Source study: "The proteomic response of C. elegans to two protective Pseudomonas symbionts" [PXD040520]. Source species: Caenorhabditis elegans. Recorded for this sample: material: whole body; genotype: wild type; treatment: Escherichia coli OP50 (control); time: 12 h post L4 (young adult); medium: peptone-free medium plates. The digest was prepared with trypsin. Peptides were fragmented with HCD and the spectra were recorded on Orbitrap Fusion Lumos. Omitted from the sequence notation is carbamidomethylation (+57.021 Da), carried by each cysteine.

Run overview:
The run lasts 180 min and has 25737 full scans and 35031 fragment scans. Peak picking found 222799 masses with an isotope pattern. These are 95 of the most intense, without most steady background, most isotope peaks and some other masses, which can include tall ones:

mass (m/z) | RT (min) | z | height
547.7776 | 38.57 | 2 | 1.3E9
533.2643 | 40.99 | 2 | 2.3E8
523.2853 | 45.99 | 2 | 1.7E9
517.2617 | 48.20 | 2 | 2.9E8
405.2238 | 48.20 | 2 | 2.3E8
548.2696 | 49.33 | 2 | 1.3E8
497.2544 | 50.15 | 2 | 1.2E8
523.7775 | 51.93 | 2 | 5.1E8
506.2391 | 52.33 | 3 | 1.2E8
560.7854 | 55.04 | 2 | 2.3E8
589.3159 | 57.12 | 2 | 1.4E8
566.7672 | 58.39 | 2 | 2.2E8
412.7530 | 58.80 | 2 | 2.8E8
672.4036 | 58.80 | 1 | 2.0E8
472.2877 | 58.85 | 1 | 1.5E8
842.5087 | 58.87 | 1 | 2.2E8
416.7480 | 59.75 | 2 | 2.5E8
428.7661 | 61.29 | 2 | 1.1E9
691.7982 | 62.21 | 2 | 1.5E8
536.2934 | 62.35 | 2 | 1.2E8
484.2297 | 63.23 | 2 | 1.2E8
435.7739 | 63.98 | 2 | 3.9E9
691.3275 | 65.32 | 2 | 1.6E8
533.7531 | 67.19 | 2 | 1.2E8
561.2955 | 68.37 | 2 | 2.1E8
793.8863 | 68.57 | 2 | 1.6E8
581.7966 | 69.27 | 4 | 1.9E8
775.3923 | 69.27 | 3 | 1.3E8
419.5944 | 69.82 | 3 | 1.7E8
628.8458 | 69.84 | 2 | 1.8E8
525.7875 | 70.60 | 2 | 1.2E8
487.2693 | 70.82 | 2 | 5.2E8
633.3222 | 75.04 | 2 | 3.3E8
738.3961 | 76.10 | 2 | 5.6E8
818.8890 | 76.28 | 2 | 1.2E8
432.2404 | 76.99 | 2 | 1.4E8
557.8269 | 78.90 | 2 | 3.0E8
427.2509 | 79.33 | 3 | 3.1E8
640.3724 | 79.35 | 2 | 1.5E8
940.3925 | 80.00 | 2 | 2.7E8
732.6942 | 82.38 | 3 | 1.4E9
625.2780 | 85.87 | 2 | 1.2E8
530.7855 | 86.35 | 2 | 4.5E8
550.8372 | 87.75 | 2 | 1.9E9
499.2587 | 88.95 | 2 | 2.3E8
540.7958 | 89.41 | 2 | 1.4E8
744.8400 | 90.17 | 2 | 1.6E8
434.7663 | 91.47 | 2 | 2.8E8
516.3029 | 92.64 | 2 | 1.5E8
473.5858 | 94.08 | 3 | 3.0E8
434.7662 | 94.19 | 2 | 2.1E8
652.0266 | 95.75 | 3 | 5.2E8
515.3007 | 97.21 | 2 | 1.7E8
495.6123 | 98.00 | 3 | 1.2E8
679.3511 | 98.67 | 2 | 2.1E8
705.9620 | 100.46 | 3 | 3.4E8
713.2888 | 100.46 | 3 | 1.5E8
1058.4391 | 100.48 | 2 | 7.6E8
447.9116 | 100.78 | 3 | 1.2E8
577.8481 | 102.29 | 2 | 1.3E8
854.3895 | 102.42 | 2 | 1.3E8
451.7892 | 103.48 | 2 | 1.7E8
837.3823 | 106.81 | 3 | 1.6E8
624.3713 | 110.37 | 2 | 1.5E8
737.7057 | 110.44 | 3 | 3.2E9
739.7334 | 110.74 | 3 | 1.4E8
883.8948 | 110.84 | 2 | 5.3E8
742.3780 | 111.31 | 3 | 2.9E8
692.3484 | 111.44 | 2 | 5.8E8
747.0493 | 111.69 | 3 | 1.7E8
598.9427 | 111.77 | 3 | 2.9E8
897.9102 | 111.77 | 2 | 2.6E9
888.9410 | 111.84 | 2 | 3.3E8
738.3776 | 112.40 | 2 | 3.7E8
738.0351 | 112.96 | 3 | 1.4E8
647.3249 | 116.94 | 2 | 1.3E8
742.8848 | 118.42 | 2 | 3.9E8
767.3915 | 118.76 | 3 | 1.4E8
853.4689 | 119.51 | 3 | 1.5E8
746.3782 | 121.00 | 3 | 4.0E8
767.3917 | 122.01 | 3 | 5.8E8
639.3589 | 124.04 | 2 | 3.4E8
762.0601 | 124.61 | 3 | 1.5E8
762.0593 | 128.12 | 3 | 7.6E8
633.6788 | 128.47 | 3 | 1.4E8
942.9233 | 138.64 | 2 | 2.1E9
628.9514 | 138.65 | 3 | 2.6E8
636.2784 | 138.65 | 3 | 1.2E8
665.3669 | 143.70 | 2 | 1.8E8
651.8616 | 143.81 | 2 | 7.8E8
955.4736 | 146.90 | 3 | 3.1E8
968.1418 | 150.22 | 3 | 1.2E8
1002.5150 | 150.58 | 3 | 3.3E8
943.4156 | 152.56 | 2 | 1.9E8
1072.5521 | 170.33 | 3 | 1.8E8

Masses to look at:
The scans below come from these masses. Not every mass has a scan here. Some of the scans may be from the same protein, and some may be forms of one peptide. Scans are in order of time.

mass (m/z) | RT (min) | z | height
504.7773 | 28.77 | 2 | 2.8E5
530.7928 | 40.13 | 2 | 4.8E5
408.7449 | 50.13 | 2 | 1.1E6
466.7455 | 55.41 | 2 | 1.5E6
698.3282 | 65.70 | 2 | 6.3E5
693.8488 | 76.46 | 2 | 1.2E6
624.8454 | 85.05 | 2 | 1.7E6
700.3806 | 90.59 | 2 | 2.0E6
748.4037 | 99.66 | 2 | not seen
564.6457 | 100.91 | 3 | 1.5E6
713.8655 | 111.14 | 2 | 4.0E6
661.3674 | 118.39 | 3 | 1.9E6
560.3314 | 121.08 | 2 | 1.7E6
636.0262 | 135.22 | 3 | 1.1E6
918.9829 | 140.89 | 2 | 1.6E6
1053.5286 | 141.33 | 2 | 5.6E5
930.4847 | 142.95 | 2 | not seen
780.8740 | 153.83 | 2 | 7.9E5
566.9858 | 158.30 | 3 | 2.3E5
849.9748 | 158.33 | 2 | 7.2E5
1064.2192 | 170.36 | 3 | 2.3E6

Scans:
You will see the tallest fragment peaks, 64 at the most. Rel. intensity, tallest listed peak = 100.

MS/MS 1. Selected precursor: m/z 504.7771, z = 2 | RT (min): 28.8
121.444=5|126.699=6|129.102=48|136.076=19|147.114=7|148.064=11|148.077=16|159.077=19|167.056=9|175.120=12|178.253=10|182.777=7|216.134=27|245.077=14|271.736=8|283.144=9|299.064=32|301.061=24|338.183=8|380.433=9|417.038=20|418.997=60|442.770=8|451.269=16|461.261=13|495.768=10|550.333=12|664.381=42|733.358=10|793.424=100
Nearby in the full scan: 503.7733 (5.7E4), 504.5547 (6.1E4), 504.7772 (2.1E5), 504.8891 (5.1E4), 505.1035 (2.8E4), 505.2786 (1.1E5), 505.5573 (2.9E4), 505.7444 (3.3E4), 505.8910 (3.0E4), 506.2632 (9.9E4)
ID: SKENVLYR
Estimated probability: 99%
From: Probable 26S proteasome regulatory subunit 4 (rpt-2, O16368)
Peak assignments: immonium Y (136.076), y1 (175.120), b2 (216.134), y2 (338.183), y3 (451.269), y7++ (461.261), parent-H2O++ (495.768), y4 (550.333), y5 (664.381), y6 (793.424)

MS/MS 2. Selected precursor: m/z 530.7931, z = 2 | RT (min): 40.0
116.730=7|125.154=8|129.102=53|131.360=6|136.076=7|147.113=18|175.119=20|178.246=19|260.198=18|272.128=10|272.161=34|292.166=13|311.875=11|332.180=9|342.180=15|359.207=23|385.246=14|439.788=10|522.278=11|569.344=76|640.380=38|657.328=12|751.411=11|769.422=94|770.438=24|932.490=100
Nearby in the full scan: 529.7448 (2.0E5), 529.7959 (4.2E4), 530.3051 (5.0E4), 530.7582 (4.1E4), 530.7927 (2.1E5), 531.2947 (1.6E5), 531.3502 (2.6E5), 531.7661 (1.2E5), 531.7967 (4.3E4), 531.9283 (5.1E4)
ID: KYEAPIPSR
Estimated probability: 99%
From: Probable 26S proteasome regulatory subunit 4 (rpt-2, O16368)
Peak assignments: immonium Y (136.076), y1 (175.119), b2 (292.166), y3-NH3 (342.180), y3 (359.207), parent-NH3++ (522.278), y5 (569.344), y6 (640.380), y7-H2O (751.411), y7 (769.422), y8 (932.490)

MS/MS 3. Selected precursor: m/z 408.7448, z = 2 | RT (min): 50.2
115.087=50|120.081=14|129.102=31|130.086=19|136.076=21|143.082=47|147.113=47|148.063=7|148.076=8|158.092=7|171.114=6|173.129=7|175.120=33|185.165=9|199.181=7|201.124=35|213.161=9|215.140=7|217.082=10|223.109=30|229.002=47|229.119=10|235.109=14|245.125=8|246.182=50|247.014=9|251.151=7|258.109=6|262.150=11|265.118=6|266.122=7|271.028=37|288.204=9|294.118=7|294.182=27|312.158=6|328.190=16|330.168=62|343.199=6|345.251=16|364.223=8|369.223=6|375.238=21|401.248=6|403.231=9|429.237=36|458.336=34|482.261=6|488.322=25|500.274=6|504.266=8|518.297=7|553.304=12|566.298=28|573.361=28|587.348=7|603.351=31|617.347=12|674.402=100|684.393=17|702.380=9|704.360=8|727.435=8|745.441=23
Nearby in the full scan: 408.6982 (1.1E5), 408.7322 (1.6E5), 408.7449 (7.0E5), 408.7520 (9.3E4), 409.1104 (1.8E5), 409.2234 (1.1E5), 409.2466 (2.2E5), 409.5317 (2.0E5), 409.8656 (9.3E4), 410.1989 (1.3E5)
ID: AATDLVVK
Estimated probability: 99%
From: Adenine phosphoribosyltransferase (aprt-1, P91455)
Peak assignments: a2 (115.087), y1-H2O (129.102), y1-NH3 (130.086), b2 (143.082), y1 (147.113), y2 (246.182), TDL-H2O internal (312.158), DLV internal (328.190), TDL internal (330.168), y3 (345.251), y7-H2O++ (364.223), TDLV internal (429.237), y4 (458.336), b6-H2O (553.304), y5 (573.361), y6 (674.402), y7-H2O (727.435), y7 (745.441)

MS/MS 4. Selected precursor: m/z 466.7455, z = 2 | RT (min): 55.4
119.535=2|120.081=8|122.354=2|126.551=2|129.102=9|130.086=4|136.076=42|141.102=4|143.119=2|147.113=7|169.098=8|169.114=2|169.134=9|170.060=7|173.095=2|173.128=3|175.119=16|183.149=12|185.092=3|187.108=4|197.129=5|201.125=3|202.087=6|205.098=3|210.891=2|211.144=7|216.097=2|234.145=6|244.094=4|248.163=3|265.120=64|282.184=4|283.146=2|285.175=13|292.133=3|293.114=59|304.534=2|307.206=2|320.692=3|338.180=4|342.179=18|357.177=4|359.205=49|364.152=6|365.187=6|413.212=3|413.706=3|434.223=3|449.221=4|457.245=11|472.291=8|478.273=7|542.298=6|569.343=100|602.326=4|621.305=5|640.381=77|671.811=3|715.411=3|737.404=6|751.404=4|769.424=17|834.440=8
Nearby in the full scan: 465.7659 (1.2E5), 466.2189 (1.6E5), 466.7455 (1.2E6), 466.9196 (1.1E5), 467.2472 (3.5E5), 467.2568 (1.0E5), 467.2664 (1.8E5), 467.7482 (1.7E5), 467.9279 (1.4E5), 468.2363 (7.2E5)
Compared with scan 2, this peptide measures about 128.10 Da lighter. Recurring here: that scan's y1, y3, y5, y6 and y7.
ID: YEAPIPSR
Estimated probability: 99%
From: Probable 26S proteasome regulatory subunit 4 (rpt-2, O16368)
Peak assignments: immonium Y (136.076), AP-CO internal (141.102), AP internal (169.098), y1 (175.119), PI-CO internal (183.149), PS internal (185.092), PI internal (211.144), a2 (265.120), API internal (282.184), y5++ (285.175), b2 (293.114), y6++ (320.692), y3-NH3 (342.179), y3 (359.205), b3 (364.152), y4 (472.291), y5 (569.343), y6 (640.381), y7 (769.424)

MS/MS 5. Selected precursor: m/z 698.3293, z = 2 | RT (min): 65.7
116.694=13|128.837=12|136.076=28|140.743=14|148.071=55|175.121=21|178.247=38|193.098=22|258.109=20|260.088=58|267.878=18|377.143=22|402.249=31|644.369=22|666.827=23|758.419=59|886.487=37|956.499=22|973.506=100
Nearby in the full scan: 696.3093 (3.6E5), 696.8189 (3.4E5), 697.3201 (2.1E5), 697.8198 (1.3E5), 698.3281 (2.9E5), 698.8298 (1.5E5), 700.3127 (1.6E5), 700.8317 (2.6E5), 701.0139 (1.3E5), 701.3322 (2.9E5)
ID: SDGYSQNEINIR
Estimated probability: 99%
From: Nuclear pore complex protein 14 (npp-14, Q17602)
Peak assignments: immonium Y (136.076), y1 (175.121), b3 (260.088), y3 (402.249), y5 (644.369), y6 (758.419), y7 (886.487), y8-NH3 (956.499), y8 (973.506)

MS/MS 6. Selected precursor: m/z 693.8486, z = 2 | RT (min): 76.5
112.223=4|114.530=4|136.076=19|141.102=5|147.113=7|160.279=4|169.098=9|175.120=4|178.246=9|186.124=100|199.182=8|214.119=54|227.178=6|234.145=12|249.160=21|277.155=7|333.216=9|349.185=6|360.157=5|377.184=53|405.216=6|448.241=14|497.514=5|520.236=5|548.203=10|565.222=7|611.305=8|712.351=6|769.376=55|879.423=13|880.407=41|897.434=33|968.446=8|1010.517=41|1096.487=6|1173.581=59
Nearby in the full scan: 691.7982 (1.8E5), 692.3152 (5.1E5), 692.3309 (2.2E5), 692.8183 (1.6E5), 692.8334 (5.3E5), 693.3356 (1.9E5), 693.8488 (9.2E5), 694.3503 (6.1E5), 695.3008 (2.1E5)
ID: NVYIQGTYDVSK
Estimated probability: 99%
From: DUF7596 domain-containing protein (C01B10.11, Q3Y3Z9)
Peak assignments: immonium Y (136.076), y1 (147.113), a2 (186.124), b2 (214.119), y2 (234.145), YI-CO internal (249.160), YI internal (277.155), y3 (333.216), a3 (349.185), b3-NH3 (360.157), b3 (377.184), YIQ internal (405.216), y4 (448.241), y5 (611.305), y6 (712.351), y7 (769.376), y8-H2O (879.423), y8-NH3 (880.407), y8 (897.434), y9 (1010.517), y10 (1173.581)

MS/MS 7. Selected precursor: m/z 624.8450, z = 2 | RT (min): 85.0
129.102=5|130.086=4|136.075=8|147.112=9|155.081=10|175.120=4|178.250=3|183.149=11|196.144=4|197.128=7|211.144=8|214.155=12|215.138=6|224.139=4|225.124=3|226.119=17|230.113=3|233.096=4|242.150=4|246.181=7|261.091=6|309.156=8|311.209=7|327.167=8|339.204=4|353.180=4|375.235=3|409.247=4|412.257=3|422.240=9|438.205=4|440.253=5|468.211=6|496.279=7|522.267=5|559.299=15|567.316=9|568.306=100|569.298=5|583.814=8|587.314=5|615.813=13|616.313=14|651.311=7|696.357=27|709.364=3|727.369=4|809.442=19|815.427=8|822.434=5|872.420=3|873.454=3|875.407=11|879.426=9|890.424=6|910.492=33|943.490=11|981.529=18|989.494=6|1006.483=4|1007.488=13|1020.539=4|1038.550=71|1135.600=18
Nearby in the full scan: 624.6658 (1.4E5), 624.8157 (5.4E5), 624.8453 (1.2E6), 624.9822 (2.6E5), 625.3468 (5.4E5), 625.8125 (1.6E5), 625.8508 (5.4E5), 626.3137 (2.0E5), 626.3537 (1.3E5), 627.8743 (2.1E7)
ID: LPGATIEASYVK
Estimated probability: 99%
From: Adenine phosphoribosyltransferase (aprt-1, P91455)
Peak assignments: y1-H2O (129.102), y1-NH3 (130.086), immonium Y (136.075), y1 (147.112), PG internal (155.081), a2 (183.149), TI-H2O internal (197.128), b2 (211.144), TI internal (215.138), PGA internal (226.119), GAT internal (230.113), y2 (246.181), a4 (311.209), PGAT internal (327.167), b4 (339.204), y3 (409.247), a5 (412.257), b5-H2O (422.240), b5 (440.253), y4 (496.279), y11-H2O++ (559.299), y5 (567.316), y11++ (568.306), PGATIE internal (569.298), y6 (696.357), y7 (809.442), b9-H2O (822.434), y8 (910.492), y9 (981.529), y10-H2O (1020.539), y10 (1038.550), y11 (1135.600)

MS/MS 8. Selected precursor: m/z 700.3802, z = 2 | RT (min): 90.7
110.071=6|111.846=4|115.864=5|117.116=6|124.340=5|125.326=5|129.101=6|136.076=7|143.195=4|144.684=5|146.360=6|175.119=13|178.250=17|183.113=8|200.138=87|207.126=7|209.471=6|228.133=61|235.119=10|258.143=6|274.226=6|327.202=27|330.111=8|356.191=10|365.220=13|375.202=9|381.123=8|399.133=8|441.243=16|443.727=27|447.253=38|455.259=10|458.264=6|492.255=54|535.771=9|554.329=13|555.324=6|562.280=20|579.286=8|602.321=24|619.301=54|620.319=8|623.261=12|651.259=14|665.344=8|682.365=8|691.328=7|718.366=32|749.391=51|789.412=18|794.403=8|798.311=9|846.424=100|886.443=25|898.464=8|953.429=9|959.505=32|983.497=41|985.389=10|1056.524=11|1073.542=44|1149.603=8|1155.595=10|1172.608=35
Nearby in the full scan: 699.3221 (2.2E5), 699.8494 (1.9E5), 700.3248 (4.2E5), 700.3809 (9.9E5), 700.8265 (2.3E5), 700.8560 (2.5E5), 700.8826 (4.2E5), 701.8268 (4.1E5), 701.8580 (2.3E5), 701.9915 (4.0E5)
ID: NIVNLGAVGN(+0.98)GTAAK
Estimated probability: 99%
From: Probable 3-hydroxyisobutyrate dehydrogenase, mitochondrial (B0250.5, Q9XTI0)
Peak assignments: y1-H2O (129.101), a2 (200.138), b2 (228.133), b3 (327.202), NLGA internal (356.191), b4 (441.243), y5 (447.253), b5 (554.329), y6 (562.280), y7 (619.301), y8 (718.366), y9 (789.412), y10 (846.424), y11 (959.505), y12-NH3 (1056.524), y12 (1073.542), y13-NH3 (1155.595), y13 (1172.608)

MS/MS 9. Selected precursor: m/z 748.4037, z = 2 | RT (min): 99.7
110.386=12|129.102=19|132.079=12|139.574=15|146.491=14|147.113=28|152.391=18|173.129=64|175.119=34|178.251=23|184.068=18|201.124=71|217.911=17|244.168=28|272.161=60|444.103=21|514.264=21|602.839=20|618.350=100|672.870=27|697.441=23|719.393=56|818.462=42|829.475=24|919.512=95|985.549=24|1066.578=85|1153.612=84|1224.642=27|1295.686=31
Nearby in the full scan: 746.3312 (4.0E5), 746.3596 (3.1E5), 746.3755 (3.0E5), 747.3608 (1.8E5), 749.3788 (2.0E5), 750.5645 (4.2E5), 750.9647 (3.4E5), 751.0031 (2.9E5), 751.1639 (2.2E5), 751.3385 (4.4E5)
ID: SIAASFTVTPSSSLK
Estimated probability: 99%
From: PI31_Prot_N domain-containing protein (CELE_F09E5.7, Q19257)
Peak assignments: y1-H2O (129.102), y1 (147.113), a2 (173.129), b2 (201.124), a3 (244.168), b3 (272.161), y6 (618.350), y7 (719.393), y8 (818.462), y9 (919.512), y10 (1066.578), y11 (1153.612), y12 (1224.642), y13 (1295.686)

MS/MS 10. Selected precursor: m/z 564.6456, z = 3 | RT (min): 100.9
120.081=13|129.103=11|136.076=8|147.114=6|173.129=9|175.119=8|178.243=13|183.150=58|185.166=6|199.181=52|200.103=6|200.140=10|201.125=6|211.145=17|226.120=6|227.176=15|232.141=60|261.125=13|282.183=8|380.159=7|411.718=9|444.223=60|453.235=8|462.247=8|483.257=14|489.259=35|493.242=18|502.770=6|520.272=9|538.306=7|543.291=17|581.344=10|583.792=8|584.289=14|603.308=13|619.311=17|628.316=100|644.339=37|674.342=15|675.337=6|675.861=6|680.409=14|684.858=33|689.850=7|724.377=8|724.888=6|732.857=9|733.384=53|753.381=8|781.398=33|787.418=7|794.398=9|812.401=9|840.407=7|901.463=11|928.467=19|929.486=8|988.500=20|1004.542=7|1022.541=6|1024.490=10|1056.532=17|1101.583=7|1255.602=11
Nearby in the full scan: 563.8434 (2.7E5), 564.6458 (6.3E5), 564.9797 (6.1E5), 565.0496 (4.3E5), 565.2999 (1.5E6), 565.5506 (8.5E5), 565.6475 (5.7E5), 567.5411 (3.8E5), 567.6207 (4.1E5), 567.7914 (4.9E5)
ID: LLPIAQQFHTVPDGR
Estimated probability: 99%
From: DUF7596 domain-containing protein (C01B10.11, Q3Y3Z9)
Peak assignments: immonium F (120.081), TV-CO internal (173.129), y1 (175.119), LP-CO internal (183.150), a2 (199.181), AQ internal (200.103), TV internal (201.125), LP internal (211.145), b2 (227.176), y2 (232.141), PIA internal (282.183), y4 (444.223), y13+++ (489.259), y5 (543.291), y10-H2O++ (583.792), y10-NH3++ (584.289), y11-H2O++ (619.311), y11++ (628.316), y6 (644.339), y12++ (684.858), y13-H2O++ (724.377), y13++ (733.384), y7 (781.398), y8 (928.467), y9 (1056.532)
Likely also present: NIKPQVLSEM(+15.99)ISNLAYQHR [z=4] - b5 (581.344), y5 (674.342), b6 (680.409), y7 (901.463), y8 (988.500), y9 (1101.583)

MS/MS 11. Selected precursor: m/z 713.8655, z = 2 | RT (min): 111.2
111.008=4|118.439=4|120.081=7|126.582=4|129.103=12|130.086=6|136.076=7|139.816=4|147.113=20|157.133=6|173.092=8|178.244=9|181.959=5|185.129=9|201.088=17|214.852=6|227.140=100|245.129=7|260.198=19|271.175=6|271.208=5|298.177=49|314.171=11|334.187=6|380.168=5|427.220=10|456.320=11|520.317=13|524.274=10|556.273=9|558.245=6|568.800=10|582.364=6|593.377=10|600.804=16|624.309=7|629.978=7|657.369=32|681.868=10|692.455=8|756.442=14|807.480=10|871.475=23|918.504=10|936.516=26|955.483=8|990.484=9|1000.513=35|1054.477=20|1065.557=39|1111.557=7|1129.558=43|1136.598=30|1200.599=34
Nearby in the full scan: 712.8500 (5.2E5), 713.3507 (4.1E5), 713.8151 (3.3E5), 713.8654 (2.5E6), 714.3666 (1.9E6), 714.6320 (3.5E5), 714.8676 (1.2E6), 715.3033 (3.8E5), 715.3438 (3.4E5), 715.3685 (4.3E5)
ID: (+42.01)-ALAEEDVHM(+15.99)IIK
Estimated probability: 99%
From: DYnein Light chain (Tctex type) (dylt-1, Q19416)
Peak assignments: y1-H2O (129.103), y1-NH3 (130.086), y1 (147.113), LA-CO internal (157.133), AE-CO internal (173.092), LA internal (185.129), AE internal (201.088), b2 (227.140), y2 (260.198), b3 (298.177), LAE internal (314.171), b4 (427.220), y4-CH4SO (456.320), y4 (520.317), y9-H2O++ (556.273), y10-CH4SO++ (568.800), y5-CH4SO (593.377), y10++ (600.804), y5 (657.369), parent-CH4SO++ (681.868), y6 (756.442), y7-CH4SO (807.480), y7 (871.475), y8-CH4SO (936.516), y8 (1000.513), y9-CH4SO (1065.557), y9-H2O (1111.557), y9 (1129.558), y10-CH4SO (1136.598), y10 (1200.599)

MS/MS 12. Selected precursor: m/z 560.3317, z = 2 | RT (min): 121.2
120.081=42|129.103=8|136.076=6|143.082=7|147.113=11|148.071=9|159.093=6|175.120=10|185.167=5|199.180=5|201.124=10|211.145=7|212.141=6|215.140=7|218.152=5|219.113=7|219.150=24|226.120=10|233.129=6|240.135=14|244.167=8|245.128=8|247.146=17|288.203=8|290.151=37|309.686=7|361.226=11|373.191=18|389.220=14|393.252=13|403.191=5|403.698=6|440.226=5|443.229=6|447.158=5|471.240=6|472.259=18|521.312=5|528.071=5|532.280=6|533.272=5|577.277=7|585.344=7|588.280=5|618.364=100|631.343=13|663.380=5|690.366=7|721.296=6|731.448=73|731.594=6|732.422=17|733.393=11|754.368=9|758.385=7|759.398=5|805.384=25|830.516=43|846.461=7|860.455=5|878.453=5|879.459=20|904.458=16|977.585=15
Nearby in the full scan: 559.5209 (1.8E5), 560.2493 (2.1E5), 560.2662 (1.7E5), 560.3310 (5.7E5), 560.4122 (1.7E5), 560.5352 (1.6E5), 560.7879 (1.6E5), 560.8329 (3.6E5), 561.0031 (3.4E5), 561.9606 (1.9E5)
ID: AAFVLPQFVK
Estimated probability: 99%
From: PABS domain-containing protein (spds-1, B4E3X6)
Peak assignments: immonium F (120.081), y1-H2O (129.103), b2 (143.082), y1 (147.113), LP internal (211.145), AF internal (219.113), FV-CO internal (219.150), PQ internal (226.120), FV internal (247.146), b3 (290.151), y5++ (309.686), a4 (361.226), PQF internal (373.191), b4 (389.220), y3 (393.252), PQFV internal (472.259), y4 (521.312), y5 (618.364), y6 (731.448), y7 (830.516), y8 (977.585)

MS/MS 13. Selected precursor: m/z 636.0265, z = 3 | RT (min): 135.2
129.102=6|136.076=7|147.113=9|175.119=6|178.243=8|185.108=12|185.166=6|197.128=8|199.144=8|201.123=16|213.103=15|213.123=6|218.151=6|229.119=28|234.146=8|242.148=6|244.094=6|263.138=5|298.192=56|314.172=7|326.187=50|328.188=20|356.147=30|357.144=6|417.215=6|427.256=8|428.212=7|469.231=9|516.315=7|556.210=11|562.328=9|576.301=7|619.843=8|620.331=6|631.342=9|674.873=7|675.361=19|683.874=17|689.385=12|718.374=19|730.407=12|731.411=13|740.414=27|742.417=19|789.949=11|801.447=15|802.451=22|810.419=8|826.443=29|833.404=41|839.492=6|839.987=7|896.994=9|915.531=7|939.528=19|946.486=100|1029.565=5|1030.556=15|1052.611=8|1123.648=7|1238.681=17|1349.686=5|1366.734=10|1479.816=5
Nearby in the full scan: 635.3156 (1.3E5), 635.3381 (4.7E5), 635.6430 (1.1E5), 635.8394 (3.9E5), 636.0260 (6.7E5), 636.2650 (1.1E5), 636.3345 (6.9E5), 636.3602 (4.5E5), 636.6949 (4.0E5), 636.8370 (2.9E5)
ID: IDVVIQDALIHLQETAK
Estimated probability: 99%
From: Methyltransferase domain-containing protein (metl-13, Q17539)
Peak assignments: y1-H2O (129.102), y1 (147.113), a2 (201.123), y2 (218.151), b2 (229.119), DVV internal (314.172), b3 (328.188), b4 (427.256), IQDA internal (428.212), y10++ (562.328), y5 (576.301), y11++ (619.843), y12-H2O++ (674.873), y12-NH3++ (675.361), y12++ (683.874), y6 (689.385), y13-H2O++ (731.411), y13++ (740.414), y14++ (789.949), y7 (826.443), y16++ (896.994), y8 (939.528), y9 (1052.611), y10 (1123.648), y11 (1238.681), y12 (1366.734), y13 (1479.816)

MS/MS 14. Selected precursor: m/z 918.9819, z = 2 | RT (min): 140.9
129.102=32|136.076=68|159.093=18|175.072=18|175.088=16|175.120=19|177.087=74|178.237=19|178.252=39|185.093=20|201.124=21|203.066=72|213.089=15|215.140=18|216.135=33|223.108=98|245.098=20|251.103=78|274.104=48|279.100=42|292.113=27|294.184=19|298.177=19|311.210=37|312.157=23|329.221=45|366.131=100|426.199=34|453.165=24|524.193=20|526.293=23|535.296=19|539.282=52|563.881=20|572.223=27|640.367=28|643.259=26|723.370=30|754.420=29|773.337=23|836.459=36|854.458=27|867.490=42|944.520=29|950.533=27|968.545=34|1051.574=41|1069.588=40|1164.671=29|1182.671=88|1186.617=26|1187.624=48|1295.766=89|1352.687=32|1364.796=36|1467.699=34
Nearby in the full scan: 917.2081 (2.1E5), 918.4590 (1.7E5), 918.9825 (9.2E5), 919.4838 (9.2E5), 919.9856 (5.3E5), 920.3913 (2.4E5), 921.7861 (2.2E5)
ID: SKLPDVNLTTLISYDSA
Estimated probability: 99%
From: Adenine phosphoribosyltransferase (aprt-1, P91455)
Peak assignments: immonium Y (136.076), DS-CO internal (175.072), y2 (177.087), PD-CO internal (185.093), IS internal (201.124), DS internal (203.066), PD internal (213.089), LT internal (215.140), b2 (216.135), SY-CO internal (223.108), SY internal (251.103), y3-H2O (274.104), YD internal (279.100), y3 (292.113), b3-H2O (311.210), PDV internal (312.157), b3 (329.221), SYD internal (366.131), PDVN internal (426.199), SYDS internal (453.165), y5-H2O (524.193), b10-H2O++ (526.293), b10++ (535.296), PDVNL internal (539.282), b6 (640.367), b7 (754.420), b8 (867.490), b9-H2O (950.533), b9 (968.545), b10-H2O (1051.574), b10 (1069.588), b11-H2O (1164.671), b11 (1182.671), b12 (1295.766), b13-H2O (1364.796)

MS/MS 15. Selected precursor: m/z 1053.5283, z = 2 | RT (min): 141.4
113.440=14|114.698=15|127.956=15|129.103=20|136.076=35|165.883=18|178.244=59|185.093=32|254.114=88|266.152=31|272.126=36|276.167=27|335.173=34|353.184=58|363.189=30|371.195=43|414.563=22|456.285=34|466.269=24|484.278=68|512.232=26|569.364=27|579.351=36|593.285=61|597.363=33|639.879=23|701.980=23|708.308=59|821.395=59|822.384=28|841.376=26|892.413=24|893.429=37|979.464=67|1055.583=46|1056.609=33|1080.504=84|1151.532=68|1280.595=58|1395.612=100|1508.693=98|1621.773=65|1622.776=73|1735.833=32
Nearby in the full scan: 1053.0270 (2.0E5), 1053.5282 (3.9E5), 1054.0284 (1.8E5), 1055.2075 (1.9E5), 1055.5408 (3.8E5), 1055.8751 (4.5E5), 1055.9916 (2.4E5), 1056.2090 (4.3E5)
ID: SPSVLLLDEATSALDTESEK via the M+1 peak
Estimated probability: 99%
From: ABC-type xenobiotic transporter (pgp-2, A0A0K3AQN5)
Peak assignments: y1-H2O (129.103), b2 (185.093), b3-H2O (254.114), b3 (272.126), b4-H2O (353.184), y3 (363.189), b4 (371.195), a5 (456.285), b5-H2O (466.269), b5 (484.278), a6 (569.364), b6-H2O (579.351), y5 (593.285), b6 (597.363), y6 (708.308), y7 (821.395), y8 (892.413), y9 (979.464), y10 (1080.504), y11 (1151.532), y12 (1280.595), y13 (1395.612), y14 (1508.693), y15 (1621.773), y15 M+1 (1622.776)

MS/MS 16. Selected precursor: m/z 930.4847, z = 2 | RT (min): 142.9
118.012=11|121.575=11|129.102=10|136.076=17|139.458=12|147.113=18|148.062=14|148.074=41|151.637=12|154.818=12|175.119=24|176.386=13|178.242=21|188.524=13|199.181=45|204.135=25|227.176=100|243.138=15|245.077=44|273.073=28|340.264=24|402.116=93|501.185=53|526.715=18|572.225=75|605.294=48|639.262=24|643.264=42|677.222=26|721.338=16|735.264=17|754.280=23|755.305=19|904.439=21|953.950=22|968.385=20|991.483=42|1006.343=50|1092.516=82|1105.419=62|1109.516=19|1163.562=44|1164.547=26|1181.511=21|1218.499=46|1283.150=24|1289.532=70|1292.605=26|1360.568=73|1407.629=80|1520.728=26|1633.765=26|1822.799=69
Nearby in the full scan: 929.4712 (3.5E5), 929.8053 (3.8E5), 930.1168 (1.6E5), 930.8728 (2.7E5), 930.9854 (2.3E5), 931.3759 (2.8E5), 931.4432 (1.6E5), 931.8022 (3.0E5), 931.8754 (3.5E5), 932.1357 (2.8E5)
ID: ILLLDEATSALDTEAER
Estimated probability: 99%
From: ABC-type xenobiotic transporter (pgp-2, A0A0K3AQN5)
Peak assignments: y1 (175.119), a2 (199.181), b2 (227.176), b3 (340.264), y5 (605.294), y8 (904.439), y9 (991.483), y10 (1092.516), y11 (1163.562), y12 (1292.605), y13 (1407.629), y14 (1520.728)

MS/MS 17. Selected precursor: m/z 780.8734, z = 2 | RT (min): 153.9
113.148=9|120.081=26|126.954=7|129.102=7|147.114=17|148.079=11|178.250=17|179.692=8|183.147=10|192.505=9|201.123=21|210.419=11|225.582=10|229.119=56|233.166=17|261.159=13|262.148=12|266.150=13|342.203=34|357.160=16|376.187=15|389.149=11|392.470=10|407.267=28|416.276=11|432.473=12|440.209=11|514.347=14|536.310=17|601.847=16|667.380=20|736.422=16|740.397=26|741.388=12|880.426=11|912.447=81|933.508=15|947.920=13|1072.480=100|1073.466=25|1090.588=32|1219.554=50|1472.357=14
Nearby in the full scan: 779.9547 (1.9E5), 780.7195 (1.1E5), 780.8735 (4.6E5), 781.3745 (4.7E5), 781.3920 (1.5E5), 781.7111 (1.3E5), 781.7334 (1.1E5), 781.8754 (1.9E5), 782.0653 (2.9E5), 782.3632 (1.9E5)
ID: LDLFCGDGFEFLK
Estimated probability: 99%
From: PABS domain-containing protein (spds-1, B4E3X6)
Peak assignments: immonium F (120.081), y1-H2O (129.102), y1 (147.114), a2 (201.123), b2 (229.119), LF-CO internal (233.166), LF internal (261.159), b3 (342.203), DLF internal (376.187), y3 (407.267), y4 (536.310), y6 (740.397), y8 (912.447), y9 (1072.480), y10 (1219.554)

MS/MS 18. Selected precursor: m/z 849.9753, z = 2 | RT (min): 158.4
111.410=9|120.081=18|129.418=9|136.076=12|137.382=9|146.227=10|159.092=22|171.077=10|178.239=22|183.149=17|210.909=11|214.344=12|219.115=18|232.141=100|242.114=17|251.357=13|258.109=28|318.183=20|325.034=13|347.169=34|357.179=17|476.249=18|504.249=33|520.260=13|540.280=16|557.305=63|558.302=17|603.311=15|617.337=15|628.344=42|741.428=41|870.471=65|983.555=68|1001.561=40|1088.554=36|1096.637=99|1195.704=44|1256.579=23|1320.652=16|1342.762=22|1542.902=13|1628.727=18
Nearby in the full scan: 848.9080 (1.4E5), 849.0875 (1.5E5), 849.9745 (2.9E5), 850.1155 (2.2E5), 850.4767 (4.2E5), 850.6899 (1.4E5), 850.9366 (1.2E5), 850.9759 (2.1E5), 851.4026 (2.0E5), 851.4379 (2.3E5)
ID: VGEAFVLIELAPLN(+0.98)GR
Estimated probability: 99%
From: Adenine phosphoribosyltransferase (aprt-1, P91455)
Peak assignments: immonium F (120.081), AF internal (219.115), y2 (232.141), GEA internal (258.109), AFV internal (318.183), y3 (347.169), b4 (357.179), a5 (476.249), b5 (504.249), y5-NH3 (540.280), y5 (557.305), b6 (603.311), y6 (628.344), y7 (741.428), y8 (870.471), y9 (983.555), y10 (1096.637), y11 (1195.704)

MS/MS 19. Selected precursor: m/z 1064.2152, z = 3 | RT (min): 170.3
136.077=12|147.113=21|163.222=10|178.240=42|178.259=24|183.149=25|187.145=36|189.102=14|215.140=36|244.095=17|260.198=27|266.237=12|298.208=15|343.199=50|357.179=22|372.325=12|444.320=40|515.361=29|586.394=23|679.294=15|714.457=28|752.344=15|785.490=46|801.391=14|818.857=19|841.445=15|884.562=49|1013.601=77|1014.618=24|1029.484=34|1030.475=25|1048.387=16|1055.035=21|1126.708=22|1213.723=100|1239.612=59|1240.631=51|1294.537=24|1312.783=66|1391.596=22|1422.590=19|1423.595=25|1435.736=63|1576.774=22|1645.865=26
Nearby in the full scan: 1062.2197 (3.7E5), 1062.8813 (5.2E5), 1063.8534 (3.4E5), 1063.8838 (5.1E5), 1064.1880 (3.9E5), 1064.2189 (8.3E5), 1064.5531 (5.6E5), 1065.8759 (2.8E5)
ID: TIQPGTLCM(+15.99)DSSTIDQIVSLEVAQAAALLK via the M+1 peak
Estimated probability: 40%
Alternative assignments: TIQP(+15.99)GTLCMDSSTIDQIVSLEVAQAAALLK via the M+1 peak (35%); TIQPGTLCM(+15.99)DSSTIDQ(+0.98)IVSLEVAQAAALLK (15%)
From: Probable 3-hydroxyisobutyrate dehydrogenase, mitochondrial (B0250.5, Q9XTI0)
Peak assignments for the leading candidate: y1 (147.113), y3++ (187.145), b2 (215.140), DQ internal (244.095), y2 (260.198), b3 (343.199), IDQ internal (357.179), y4 (444.320), y5 (515.361), y6 (586.394), y7 (714.457), y8 (785.490), y9 (884.562), y10 (1013.601), y12 (1213.723), y13 (1312.783), b13-NH3 (1391.596)

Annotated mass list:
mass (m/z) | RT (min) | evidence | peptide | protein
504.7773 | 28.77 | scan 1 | SKENVLYR | rpt-2
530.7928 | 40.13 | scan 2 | KYEAPIPSR | rpt-2
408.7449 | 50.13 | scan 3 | AATDLVVK | aprt-1
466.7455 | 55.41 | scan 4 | YEAPIPSR | rpt-2
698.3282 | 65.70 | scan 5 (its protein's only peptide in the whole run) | SDGYSQNEINIR | npp-14 (rests on one peptide)
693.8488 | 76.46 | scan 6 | NVYIQGTYDVSK | C01B10.11
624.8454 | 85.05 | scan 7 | LPGATIEASYVK | aprt-1
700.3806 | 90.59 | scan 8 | NIVNLGAVGN(+0.98)GTAAK | B0250.5
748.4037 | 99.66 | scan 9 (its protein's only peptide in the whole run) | SIAASFTVTPSSSLK | PI31_Prot_N domain-containing protein (Q19257) (rests on one peptide)
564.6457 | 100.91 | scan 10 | LLPIAQQFHTVPDGR | C01B10.11
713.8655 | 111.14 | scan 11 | (+42.01)-ALAEEDVHM(+15.99)IIK | dylt-1
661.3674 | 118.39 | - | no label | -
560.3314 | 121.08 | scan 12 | AAFVLPQFVK | spds-1
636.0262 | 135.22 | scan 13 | IDVVIQDALIHLQETAK | metl-13
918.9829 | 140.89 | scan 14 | SKLPDVNLTTLISYDSA | aprt-1
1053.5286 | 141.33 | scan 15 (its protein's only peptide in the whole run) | SPSVLLLDEATSALDTESEK via the M+1 peak | pgp-2 (rests on one peptide)
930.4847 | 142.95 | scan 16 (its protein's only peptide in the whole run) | ILLLDEATSALDTEAER | pgp-2 (rests on one peptide)
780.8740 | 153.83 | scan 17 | LDLFCGDGFEFLK | spds-1
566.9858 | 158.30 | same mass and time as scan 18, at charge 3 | VGEAFVLIELAPLN(+0.98)GR | aprt-1
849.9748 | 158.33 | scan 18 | VGEAFVLIELAPLN(+0.98)GR | aprt-1
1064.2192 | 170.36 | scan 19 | TIQPGTLCM(+15.99)DSSTIDQIVSLEVAQAAALLK via the M+1 peak (modification uncertain) | B0250.5

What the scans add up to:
- Scans 1, 2 and 4: 3 peptides of Probable 26S proteasome regulatory subunit 4 (rpt-2, O16368). These scans cover residues 27-35 and 425-432 of its 443 residues.
- Scans 3, 7, 14 and 18: 4 peptides of Adenine phosphoribosyltransferase (aprt-1, P91455). These scans cover residues 95-106, 141-148 and 153-185 of its 185 residues.
- Scans 6 and 10: 2 peptides of DUF7596 domain-containing protein (C01B10.11, Q3Y3Z9). These scans cover residues 87-101 and 150-161 of its 304 residues.
- Scans 8 and 19: 2 peptides of Probable 3-hydroxyisobutyrate dehydrogenase, mitochondrial (B0250.5, Q9XTI0). These scans cover residues 84-113 and 158-172 of its 299 residues.
- Scans 12 and 17: 2 peptides of PABS domain-containing protein (spds-1, B4E3X6). These scans cover residues 164-176 and 353-362 of its 366 residues.
- Scans 15 and 16: 2 peptides of ABC-type xenobiotic transporter (pgp-2, A0A0K3AQN5). These scans cover residues 558-574 and 1209-1228 of its 1296 residues.